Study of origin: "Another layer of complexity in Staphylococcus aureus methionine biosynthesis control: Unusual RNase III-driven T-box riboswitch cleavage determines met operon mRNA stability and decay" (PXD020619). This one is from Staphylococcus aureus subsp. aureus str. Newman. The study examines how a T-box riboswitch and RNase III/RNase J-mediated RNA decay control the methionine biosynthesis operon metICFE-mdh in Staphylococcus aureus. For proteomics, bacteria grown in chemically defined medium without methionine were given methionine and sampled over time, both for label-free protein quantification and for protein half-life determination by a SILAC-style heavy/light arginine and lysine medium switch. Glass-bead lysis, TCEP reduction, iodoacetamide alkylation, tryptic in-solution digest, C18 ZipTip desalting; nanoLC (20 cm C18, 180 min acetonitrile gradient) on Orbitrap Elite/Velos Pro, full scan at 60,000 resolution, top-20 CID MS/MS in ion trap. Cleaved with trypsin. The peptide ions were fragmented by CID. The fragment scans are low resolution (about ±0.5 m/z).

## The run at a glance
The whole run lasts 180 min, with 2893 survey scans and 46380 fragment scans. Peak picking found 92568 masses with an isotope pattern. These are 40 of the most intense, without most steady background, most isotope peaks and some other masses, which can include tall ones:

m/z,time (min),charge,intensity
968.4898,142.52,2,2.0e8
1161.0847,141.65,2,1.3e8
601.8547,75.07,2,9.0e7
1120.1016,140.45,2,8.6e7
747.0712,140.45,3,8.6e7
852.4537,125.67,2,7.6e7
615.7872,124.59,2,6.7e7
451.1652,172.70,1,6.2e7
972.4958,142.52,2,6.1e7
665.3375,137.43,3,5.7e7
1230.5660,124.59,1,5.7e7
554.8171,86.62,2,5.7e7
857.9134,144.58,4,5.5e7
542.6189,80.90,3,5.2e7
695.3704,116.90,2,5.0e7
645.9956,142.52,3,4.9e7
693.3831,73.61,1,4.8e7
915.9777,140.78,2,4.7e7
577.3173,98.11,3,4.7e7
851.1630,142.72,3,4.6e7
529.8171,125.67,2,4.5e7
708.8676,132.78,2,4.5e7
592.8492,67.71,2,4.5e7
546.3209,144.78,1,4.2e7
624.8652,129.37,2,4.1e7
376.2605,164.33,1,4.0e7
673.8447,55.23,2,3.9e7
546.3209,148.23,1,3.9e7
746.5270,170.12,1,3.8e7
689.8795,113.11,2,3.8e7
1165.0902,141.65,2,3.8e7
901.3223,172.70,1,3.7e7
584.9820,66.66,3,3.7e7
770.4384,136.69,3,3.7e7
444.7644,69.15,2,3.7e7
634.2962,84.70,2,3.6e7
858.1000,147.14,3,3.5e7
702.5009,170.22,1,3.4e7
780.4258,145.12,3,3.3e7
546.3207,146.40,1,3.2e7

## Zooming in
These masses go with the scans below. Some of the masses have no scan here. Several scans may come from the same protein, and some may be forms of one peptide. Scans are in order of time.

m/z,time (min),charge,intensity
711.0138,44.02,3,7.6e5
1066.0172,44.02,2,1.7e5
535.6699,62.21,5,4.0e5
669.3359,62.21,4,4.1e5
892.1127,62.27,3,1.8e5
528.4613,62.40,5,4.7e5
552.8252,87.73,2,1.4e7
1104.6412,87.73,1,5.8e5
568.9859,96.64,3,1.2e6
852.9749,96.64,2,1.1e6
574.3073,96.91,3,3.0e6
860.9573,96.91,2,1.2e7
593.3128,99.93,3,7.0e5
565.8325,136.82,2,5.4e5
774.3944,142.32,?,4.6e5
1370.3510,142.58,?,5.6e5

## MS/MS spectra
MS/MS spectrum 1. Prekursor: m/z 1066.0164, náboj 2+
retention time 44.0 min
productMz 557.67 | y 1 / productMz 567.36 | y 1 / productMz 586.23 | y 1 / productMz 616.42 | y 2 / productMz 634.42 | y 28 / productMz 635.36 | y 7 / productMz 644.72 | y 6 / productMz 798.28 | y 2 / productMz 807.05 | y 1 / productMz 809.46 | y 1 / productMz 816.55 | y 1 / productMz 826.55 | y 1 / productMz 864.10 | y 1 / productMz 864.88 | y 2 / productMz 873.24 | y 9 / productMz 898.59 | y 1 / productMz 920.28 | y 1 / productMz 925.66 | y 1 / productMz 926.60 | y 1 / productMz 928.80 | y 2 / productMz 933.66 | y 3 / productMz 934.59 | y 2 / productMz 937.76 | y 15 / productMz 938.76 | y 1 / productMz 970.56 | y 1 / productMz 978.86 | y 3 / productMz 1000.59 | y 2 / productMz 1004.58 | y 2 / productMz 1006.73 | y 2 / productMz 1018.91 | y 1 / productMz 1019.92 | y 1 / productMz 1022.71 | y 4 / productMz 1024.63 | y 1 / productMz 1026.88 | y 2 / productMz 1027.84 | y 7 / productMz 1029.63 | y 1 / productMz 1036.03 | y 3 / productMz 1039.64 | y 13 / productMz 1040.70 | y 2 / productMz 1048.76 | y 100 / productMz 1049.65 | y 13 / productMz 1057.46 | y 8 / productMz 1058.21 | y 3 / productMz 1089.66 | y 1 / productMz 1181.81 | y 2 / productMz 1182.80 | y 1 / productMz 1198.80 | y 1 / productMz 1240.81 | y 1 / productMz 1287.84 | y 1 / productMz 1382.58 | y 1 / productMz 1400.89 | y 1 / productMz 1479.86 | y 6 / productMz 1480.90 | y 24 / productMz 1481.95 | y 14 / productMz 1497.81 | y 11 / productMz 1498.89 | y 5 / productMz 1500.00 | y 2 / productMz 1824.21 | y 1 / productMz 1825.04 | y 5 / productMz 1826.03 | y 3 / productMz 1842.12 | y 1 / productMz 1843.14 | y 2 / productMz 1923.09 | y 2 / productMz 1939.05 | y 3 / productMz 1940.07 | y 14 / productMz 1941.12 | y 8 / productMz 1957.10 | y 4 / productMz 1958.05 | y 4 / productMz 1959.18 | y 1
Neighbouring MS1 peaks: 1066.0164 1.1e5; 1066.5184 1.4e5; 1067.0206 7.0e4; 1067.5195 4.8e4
Call: QEENTIEVVRPSDSKEDR
Posterior probability: 99%
Ion assignments:
616.42 → y5-H2O
634.42 → y5
635.36 → y5 13C
644.72 → y11^2+
873.24 → y15^2+
928.80 → y16-H2O^2+
933.66 → y8
937.76 → y16^2+
1057.46 → precursor-H2O^2+
1181.81 → b10-NH3
1182.80 → b10-NH3 13C
1479.86 → b13-H2O
1480.90 → b13-NH3
1481.95 → b13-NH3 13C
1497.81 → b13
1498.89 → b13 13C
1825.04 → b16-NH3
1826.03 → b16-NH3 13C
1939.05 → b17-H2O
1940.07 → b17-NH3
1941.12 → b17-NH3 13C
1957.10 → b17
1958.05 → b17 13C

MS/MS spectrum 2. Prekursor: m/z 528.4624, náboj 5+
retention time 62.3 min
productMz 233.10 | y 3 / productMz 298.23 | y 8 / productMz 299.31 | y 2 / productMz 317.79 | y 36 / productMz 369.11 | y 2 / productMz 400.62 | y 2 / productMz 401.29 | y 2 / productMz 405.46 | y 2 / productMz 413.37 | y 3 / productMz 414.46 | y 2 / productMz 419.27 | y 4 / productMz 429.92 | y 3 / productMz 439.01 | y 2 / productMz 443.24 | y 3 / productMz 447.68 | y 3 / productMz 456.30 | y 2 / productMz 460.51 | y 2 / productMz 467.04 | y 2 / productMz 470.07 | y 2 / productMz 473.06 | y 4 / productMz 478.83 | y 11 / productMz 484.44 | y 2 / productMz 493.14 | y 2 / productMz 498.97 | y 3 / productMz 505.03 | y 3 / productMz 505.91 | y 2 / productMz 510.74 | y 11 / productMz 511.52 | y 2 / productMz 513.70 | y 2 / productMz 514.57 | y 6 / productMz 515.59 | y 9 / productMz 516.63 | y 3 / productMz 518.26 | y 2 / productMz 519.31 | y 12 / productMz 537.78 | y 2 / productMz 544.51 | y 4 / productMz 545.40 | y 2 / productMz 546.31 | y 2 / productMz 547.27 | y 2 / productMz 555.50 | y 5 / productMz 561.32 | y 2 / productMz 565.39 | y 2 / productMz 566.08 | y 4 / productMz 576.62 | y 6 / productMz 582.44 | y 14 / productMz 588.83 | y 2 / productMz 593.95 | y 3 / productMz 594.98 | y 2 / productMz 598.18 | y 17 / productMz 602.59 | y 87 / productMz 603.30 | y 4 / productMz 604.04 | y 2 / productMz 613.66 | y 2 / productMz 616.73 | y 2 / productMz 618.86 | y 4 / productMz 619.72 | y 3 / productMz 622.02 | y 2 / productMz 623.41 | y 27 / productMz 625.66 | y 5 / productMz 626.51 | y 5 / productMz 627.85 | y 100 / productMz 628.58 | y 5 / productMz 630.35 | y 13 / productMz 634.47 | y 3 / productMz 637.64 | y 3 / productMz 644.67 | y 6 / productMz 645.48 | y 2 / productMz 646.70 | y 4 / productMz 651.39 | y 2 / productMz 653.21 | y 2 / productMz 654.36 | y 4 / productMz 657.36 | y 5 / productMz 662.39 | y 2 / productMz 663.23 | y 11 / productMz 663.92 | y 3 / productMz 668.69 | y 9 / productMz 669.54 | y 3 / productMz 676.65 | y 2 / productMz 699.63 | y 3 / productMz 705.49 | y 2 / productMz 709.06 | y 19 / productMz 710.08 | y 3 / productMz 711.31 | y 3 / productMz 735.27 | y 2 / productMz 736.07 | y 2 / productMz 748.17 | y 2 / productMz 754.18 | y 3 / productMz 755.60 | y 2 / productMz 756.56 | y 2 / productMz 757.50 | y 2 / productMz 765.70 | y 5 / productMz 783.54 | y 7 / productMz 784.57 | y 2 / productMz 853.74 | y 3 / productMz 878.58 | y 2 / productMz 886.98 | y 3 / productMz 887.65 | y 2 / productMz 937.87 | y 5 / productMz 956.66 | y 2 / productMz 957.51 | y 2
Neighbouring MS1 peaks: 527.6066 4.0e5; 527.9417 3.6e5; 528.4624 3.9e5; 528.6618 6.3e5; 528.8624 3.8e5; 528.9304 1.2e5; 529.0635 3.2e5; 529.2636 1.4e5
Call: MTFKQEENTIEVVRPSDSKEDR
Posterior probability: 99%
Ion assignments:
233.10 → b2
317.79 → y5^2+
419.27 → y3
510.74 → y13^3+
582.44 → y15^3+
668.69 → y17^3+
709.06 → y12^2+

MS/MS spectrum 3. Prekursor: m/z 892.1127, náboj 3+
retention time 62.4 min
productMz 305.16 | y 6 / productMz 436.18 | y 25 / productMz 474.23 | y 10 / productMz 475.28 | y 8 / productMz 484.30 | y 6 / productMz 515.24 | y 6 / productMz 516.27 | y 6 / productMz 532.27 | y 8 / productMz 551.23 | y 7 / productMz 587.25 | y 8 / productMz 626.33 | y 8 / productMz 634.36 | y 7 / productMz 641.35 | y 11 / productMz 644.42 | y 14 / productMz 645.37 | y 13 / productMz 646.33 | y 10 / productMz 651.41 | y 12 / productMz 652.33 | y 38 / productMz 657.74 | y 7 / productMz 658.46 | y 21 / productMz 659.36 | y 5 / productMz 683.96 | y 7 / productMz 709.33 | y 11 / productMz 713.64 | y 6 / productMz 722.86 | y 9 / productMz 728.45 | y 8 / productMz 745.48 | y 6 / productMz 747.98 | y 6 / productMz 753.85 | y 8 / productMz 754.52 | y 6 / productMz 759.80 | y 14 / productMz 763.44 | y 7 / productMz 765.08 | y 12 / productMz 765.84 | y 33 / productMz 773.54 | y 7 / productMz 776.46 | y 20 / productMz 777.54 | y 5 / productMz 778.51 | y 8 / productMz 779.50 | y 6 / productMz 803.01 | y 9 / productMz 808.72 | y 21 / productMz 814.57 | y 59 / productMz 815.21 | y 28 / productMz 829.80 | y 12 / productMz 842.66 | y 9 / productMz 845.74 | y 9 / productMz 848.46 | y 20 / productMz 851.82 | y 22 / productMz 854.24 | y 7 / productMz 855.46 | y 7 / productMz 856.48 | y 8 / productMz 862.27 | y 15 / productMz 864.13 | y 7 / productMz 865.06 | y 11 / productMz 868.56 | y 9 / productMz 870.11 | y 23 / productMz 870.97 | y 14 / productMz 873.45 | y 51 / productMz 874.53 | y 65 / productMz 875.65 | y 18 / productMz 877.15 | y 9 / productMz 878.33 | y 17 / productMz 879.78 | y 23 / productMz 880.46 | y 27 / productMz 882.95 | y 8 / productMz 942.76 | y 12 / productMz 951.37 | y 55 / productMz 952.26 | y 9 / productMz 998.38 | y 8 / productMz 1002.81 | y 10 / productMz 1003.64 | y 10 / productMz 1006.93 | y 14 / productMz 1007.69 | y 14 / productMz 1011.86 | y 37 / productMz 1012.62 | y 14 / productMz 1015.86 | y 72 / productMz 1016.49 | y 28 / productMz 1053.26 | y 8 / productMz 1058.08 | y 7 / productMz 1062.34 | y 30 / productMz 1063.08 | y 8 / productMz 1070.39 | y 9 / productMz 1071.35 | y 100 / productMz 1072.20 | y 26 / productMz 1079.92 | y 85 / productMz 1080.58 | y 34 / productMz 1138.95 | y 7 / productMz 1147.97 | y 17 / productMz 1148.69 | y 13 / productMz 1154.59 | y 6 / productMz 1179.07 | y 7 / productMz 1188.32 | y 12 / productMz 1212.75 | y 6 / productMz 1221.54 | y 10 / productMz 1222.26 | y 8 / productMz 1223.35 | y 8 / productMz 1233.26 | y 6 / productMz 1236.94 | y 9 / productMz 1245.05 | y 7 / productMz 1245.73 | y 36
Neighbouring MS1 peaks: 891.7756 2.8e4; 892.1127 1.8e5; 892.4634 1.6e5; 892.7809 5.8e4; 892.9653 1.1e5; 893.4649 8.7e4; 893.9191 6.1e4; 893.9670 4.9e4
Call: MTFK[Label:13C(6)15N(2)]QEENTIEVVR[Label:13C(6)15N(4)]PSDSK[Label:13C(6)15N(2)]EDR[Label:13C(6)15N(4)]
Posterior probability: 99%
Ion assignments:
516.27 → b4
626.33 → b5-H2O
634.36 → y5-H2O
644.42 → b5
652.33 → y5
658.46 → y11^2+
722.86 → y12^2+
765.84 → y19^3+
773.54 → b6
829.80 → y14^2+
951.37 → y8
952.26 → y8 13C
998.38 → b8-H2O
1011.86 → b17^2+
1015.86 → y17^2+
1016.49 → b8
1079.92 → y18^2+
1147.97 → y19^2+
1188.32 → b20^2+
1221.54 → y20^2+
1245.73 → b21^2+

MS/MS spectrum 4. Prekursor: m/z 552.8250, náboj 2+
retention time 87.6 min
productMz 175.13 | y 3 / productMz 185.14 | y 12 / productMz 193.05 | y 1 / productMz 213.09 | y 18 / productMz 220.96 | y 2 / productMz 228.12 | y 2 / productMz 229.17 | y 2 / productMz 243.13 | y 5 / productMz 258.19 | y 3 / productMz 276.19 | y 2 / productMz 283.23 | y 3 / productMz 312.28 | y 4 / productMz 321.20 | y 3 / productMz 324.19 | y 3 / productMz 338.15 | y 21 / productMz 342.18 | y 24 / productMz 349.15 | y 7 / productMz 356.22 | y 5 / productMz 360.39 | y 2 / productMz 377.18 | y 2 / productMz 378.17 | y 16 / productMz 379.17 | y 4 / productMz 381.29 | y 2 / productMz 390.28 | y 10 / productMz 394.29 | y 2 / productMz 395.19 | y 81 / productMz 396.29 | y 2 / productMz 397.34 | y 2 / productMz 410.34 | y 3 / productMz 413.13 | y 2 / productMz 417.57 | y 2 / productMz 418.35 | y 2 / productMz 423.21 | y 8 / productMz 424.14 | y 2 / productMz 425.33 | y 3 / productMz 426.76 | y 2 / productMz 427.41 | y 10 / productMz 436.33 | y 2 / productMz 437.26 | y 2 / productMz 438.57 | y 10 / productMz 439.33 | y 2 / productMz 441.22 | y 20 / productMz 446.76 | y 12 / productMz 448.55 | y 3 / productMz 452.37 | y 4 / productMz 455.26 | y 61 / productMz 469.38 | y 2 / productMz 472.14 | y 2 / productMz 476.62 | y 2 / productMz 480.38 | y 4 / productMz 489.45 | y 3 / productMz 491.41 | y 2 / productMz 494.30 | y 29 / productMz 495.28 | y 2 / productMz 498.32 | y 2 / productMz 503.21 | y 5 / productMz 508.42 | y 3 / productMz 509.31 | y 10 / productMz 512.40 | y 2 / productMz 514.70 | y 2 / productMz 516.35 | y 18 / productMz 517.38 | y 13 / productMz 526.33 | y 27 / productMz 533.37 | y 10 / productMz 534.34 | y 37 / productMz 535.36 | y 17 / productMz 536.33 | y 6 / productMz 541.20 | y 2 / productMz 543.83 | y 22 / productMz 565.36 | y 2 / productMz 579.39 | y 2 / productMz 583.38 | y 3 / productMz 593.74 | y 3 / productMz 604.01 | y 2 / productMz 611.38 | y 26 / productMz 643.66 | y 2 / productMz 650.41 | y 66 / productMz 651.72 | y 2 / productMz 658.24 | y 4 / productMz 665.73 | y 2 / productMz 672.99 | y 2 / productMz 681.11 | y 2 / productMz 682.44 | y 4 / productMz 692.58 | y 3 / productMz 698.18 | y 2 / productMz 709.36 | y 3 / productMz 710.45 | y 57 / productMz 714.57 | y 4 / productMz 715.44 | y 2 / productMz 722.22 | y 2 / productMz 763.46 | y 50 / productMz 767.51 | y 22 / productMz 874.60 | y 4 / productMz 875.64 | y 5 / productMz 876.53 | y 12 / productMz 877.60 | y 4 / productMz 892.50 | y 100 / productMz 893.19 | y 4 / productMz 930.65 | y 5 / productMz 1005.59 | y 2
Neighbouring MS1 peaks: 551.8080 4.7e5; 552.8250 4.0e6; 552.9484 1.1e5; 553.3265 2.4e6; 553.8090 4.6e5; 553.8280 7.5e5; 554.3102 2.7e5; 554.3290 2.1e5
Call: VLELVGVGYR
Posterior probability: 99%
Ion assignments:
175.13 → y1
185.14 → a2
213.09 → b2
276.19 → y5^2+
321.20 → y2-NH3
324.19 → b3-H2O
338.15 → y2
342.18 → b3
378.17 → y3-NH3
379.17 → y3-NH3 13C
395.19 → y3
396.29 → y3 13C
437.26 → b4-H2O
446.76 → y8^2+
455.26 → b4
494.30 → y4
495.28 → y4 13C
526.33 → a5
543.83 → precursor-H2O^2+
583.38 → a6
611.38 → b6
650.41 → y6
682.44 → a7
710.45 → b7
763.46 → y7
767.51 → b8
892.50 → y8
930.65 → b9
1005.59 → y9

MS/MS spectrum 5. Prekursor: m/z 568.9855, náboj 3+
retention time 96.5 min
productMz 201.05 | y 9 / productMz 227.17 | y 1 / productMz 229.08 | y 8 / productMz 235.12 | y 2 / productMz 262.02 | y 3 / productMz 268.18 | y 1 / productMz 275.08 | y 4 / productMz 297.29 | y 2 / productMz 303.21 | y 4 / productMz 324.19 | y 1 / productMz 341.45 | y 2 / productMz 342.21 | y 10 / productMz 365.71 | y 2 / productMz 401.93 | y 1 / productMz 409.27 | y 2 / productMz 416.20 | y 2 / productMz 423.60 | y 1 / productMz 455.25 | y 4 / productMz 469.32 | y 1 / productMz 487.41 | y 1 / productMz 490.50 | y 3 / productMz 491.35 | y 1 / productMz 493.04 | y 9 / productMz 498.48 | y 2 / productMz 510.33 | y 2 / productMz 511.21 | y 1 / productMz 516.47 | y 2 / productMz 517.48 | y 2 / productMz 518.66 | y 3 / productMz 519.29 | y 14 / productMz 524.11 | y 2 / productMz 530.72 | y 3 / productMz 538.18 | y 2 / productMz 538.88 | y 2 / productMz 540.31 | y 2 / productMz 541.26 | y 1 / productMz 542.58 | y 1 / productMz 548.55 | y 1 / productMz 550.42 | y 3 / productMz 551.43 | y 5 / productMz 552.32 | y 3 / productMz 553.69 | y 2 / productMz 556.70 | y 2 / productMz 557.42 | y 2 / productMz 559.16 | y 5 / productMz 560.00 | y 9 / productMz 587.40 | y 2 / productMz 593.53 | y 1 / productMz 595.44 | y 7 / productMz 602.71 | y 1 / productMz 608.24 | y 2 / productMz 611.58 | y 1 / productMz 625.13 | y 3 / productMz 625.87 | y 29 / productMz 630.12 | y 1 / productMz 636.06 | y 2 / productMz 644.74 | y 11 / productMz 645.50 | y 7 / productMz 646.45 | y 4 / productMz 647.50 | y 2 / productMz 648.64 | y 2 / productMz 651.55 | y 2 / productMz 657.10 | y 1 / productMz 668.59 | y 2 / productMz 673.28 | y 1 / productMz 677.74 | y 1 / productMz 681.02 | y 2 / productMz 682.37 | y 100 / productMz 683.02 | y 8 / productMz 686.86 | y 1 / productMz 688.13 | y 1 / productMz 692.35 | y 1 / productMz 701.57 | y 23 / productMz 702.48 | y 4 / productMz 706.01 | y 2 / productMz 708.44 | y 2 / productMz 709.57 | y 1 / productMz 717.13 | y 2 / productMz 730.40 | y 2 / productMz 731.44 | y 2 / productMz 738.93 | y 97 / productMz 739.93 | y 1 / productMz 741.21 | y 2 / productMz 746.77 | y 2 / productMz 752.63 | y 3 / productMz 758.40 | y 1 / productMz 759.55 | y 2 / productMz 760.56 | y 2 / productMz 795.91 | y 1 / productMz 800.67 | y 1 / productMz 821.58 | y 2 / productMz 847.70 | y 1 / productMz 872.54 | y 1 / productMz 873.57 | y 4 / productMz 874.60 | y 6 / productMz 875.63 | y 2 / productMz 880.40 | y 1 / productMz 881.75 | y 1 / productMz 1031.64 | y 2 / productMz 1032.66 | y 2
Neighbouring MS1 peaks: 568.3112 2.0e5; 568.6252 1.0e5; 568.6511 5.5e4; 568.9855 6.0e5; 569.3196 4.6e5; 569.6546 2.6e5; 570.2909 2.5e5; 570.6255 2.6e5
Call: DLILNVGYSHPVEIK[Label:13C(6)15N(2)]
Posterior probability: 99%
Ion assignments:
201.05 → a2
229.08 → b2
342.21 → b3
455.25 → b4
493.04 → y13^3+
519.29 → y9^2+
556.70 → b10^2+
560.00 → y10-H2O^2+
625.87 → y11^2+
682.37 → y12^2+
730.40 → y6
738.93 → y13^2+

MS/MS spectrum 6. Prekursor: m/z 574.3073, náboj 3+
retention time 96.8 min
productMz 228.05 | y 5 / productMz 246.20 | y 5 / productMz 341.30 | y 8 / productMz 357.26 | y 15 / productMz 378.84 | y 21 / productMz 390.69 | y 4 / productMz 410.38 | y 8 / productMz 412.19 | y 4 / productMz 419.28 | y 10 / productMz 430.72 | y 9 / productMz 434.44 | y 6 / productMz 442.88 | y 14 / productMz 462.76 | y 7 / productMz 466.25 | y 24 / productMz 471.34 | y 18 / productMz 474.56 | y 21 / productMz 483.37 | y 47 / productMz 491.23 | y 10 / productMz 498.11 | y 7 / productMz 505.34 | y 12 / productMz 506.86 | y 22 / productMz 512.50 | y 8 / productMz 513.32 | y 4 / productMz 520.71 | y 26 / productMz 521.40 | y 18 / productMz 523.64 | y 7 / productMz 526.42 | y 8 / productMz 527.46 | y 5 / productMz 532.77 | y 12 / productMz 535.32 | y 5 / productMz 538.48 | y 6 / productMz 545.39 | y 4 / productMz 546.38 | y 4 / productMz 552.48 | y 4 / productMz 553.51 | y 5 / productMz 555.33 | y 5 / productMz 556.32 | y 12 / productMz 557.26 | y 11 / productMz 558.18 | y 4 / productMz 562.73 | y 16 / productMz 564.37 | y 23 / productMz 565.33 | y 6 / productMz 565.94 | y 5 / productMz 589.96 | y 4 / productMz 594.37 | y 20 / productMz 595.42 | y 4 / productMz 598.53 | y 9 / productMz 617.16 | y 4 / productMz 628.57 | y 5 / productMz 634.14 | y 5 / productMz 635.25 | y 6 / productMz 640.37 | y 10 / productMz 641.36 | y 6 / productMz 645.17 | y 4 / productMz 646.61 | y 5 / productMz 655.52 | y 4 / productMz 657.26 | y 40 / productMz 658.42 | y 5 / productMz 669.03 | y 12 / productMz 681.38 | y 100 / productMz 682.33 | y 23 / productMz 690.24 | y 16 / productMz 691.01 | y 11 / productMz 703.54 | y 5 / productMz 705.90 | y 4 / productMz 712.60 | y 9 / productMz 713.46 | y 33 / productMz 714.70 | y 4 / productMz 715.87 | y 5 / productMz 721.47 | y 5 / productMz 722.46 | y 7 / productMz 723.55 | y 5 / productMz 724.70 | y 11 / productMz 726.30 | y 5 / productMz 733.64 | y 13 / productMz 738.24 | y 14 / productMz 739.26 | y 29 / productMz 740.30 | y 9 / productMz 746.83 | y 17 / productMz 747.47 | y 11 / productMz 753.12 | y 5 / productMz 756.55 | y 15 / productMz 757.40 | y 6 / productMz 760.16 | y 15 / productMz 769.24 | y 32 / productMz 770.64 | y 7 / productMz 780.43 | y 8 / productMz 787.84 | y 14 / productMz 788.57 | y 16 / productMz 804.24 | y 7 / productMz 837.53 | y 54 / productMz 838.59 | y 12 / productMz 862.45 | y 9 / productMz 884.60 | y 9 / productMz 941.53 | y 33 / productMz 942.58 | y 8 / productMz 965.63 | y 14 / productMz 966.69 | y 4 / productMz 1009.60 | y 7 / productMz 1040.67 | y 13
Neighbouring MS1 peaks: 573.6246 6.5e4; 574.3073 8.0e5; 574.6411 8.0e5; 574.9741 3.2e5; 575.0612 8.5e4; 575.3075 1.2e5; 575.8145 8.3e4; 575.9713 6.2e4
Call: ALLNNMVQGVSQGYVK
Posterior probability: 99%
Ion assignments:
246.20 → y2
341.30 → y6^2+
419.28 → y8^2+
442.88 → b8^2+
466.25 → y4
471.34 → b9^2+
483.37 → y9^2+
526.42 → b5
532.77 → y10^2+
564.37 → b11^2+
594.37 → y5
595.42 → y5 13C
598.53 → y11^2+
640.37 → b6-NH3
655.52 → y12^2+
657.26 → b13^2+ or b6
681.38 → y6
682.33 → y6 13C
712.60 → y13^2+
756.55 → b7
757.40 → b7 13C
769.24 → y14^2+
780.43 → y7
837.53 → y8
838.59 → y8 13C
884.60 → b8
941.53 → b9
942.58 → b9 13C
965.63 → y9
966.69 → y9 13C
1040.67 → b10

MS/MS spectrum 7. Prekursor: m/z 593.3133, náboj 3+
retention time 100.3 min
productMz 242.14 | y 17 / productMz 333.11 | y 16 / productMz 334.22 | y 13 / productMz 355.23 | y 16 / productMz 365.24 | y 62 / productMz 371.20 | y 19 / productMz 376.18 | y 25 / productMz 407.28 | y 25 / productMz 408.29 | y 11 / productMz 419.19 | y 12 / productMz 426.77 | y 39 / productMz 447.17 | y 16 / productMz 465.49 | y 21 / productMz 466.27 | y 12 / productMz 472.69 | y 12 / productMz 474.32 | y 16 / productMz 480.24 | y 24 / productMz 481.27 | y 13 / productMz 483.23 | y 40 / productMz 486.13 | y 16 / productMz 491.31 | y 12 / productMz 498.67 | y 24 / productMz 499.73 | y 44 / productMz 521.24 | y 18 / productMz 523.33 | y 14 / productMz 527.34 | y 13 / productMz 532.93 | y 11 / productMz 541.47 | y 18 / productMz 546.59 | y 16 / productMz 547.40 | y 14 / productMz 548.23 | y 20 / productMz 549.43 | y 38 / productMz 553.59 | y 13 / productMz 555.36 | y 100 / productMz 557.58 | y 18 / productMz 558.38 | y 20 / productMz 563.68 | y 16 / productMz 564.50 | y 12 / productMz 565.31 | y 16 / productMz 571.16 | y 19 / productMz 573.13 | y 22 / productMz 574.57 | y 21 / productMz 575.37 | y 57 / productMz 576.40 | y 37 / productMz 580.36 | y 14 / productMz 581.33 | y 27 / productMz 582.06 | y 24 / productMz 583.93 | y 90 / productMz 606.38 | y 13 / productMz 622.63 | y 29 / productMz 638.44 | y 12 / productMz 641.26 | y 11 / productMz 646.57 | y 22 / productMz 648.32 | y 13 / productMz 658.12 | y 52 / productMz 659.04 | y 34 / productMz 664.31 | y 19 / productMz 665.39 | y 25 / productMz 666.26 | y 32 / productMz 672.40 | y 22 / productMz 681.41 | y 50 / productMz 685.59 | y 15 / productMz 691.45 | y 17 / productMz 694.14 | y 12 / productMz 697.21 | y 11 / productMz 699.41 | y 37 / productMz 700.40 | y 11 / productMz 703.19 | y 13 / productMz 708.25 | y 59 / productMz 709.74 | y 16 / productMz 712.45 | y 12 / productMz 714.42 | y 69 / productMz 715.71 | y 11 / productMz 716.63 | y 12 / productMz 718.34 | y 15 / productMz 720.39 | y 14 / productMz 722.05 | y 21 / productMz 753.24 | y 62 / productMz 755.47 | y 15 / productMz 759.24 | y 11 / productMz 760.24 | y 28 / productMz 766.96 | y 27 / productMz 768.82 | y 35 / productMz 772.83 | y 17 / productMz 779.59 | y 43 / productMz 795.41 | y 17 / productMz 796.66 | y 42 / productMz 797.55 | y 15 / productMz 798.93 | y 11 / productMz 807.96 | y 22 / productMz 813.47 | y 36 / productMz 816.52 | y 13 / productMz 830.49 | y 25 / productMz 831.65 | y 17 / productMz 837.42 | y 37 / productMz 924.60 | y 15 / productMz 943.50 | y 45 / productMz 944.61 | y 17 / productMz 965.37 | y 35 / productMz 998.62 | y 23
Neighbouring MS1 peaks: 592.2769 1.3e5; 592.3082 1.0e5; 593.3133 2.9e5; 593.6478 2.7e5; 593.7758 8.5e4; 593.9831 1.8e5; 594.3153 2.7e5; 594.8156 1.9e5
Relative to scan 6, the neutral mass is about 57.02 Da heavier. Recurring here: that scan's y4, y6, y8, y9^2+, y10^2+, y13^2+ and y14^2+. Shifted by that mass, divided by the ion's charge: scan 6's b7 to 813.47, b9 to 998.62, b9^2+ to 499.73.
Call: [Carbamidomethyl]-ALLNNMVQGVSQGYVK
Posterior probability: 60%
Alternatives: anything else, probability 40%
Ion assignments:
242.14 → b2
355.23 → b3
466.27 → y4
483.23 → y9^2+
499.73 → b9^2+
532.93 → y10^2+
549.43 → b10^2+
565.31 → b5-H2O
583.93 → b11-H2O^2+
681.41 → y6
685.59 → b13^2+
712.45 → y13^2+
714.42 → b6
766.96 → b14^2+
768.82 → y14^2+
795.41 → b7-H2O
813.47 → b7
816.52 → b15^2+ or y15-H2O^2+
837.42 → y8
998.62 → b9

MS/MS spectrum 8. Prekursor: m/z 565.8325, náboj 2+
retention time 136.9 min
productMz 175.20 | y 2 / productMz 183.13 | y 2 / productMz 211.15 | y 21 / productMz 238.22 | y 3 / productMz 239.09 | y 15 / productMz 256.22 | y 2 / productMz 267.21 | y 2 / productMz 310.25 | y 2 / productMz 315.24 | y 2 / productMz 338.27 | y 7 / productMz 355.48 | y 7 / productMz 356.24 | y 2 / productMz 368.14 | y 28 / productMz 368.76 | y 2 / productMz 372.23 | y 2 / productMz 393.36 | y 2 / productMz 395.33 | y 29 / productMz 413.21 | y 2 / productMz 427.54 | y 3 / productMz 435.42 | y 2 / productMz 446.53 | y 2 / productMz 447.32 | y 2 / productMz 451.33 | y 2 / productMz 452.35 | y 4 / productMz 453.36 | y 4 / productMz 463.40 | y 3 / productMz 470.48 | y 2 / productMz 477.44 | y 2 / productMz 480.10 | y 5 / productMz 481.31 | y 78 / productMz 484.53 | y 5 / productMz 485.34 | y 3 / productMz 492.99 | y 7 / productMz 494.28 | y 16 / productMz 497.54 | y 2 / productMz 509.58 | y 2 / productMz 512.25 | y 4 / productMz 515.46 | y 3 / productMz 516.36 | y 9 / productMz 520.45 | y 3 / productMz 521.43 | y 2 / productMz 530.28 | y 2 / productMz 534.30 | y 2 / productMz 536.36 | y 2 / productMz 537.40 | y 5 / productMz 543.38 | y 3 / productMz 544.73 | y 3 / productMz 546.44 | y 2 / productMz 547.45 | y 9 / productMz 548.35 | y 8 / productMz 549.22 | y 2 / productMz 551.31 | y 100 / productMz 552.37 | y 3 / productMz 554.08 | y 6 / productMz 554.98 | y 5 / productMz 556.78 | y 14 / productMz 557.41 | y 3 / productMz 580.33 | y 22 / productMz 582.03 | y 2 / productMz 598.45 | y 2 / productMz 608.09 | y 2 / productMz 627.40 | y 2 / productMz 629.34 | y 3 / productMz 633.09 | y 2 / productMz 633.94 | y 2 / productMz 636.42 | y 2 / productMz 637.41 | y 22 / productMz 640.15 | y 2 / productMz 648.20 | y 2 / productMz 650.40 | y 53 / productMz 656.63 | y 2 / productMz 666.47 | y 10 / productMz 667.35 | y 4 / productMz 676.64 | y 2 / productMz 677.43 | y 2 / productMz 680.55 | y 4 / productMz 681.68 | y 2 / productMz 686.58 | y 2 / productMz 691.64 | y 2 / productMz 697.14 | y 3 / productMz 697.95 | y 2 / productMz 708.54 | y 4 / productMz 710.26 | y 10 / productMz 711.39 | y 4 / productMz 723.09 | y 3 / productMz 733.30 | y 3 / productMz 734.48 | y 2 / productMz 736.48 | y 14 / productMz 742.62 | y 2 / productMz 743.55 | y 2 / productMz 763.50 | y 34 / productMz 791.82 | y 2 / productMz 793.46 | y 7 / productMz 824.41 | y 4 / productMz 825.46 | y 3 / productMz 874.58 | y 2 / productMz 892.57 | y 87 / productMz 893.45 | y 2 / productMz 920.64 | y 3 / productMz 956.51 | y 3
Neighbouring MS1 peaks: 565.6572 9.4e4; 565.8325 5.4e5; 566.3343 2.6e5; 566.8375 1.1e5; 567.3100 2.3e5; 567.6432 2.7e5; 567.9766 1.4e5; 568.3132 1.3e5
Relative to scan 4, this peptide measures about 26.01 Da heavier. The peaks in common include scan 4's y2, y3, y4, y6, y7 and y8. Moved by the same mass: that scan's b2 to 239.09, b3 to 368.14, b4 to 481.31, b6 to 637.41, b7 to 736.48.
Call: [Delta:H(2)C(2)]-VLELVGVGYR
Posterior probability: 85%
Alternatives: anything else, probability 15%
Ion assignments:
211.15 → a2
239.09 → b2
338.27 → y2
368.14 → b3
395.33 → y3
453.36 → a4
463.40 → b4-H2O
481.31 → b4
494.28 → y4
551.31 → y5
556.78 → precursor-H2O^2+
580.33 → b5
637.41 → b6
650.40 → y6
736.48 → b7
763.50 → y7
793.46 → b8
874.58 → y8-H2O
892.57 → y8
893.45 → y8 13C
956.51 → b9

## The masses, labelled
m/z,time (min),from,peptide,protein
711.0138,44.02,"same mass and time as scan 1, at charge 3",QEENTIEVVRPSDSKEDR,rplF
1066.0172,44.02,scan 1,QEENTIEVVRPSDSKEDR,rplF
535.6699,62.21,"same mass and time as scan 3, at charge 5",MTFK[Label:13C(6)15N(2)]QEENTIEVVR[Label:13C(6)15N(4)]PSDSK[Label:13C(6)15N(2)]EDR[Label:13C(6)15N(4)],rplF
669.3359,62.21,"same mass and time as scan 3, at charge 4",MTFK[Label:13C(6)15N(2)]QEENTIEVVR[Label:13C(6)15N(4)]PSDSK[Label:13C(6)15N(2)]EDR[Label:13C(6)15N(4)],rplF
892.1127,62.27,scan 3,MTFK[Label:13C(6)15N(2)]QEENTIEVVR[Label:13C(6)15N(4)]PSDSK[Label:13C(6)15N(2)]EDR[Label:13C(6)15N(4)],rplF
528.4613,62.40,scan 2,MTFKQEENTIEVVRPSDSKEDR,rplF
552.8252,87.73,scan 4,VLELVGVGYR,rplF
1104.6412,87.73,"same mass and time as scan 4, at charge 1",VLELVGVGYR,rplF
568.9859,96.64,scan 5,DLILNVGYSHPVEIK[Label:13C(6)15N(2)],rplF
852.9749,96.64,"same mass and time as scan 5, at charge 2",DLILNVGYSHPVEIK[Label:13C(6)15N(2)],rplF
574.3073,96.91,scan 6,ALLNNMVQGVSQGYVK,rplF
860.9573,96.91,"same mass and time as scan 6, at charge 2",ALLNNMVQGVSQGYVK,rplF
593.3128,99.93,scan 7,[Carbamidomethyl]-ALLNNMVQGVSQGYVK (uncertain),"rplF, if the peptide is right"
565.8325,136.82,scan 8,[Delta:H(2)C(2)]-VLELVGVGYR,rplF
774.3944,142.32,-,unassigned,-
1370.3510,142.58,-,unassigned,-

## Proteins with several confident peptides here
- Scans 1, 2, 3, 4, 5, 6 and 8: 5 peptides of Large ribosomal subunit protein uL6 (rplF, A6QJ77). These scans cover residues 41-62, 70-95 and 102-116 of its 178 residues. Scan 7 may belong here too.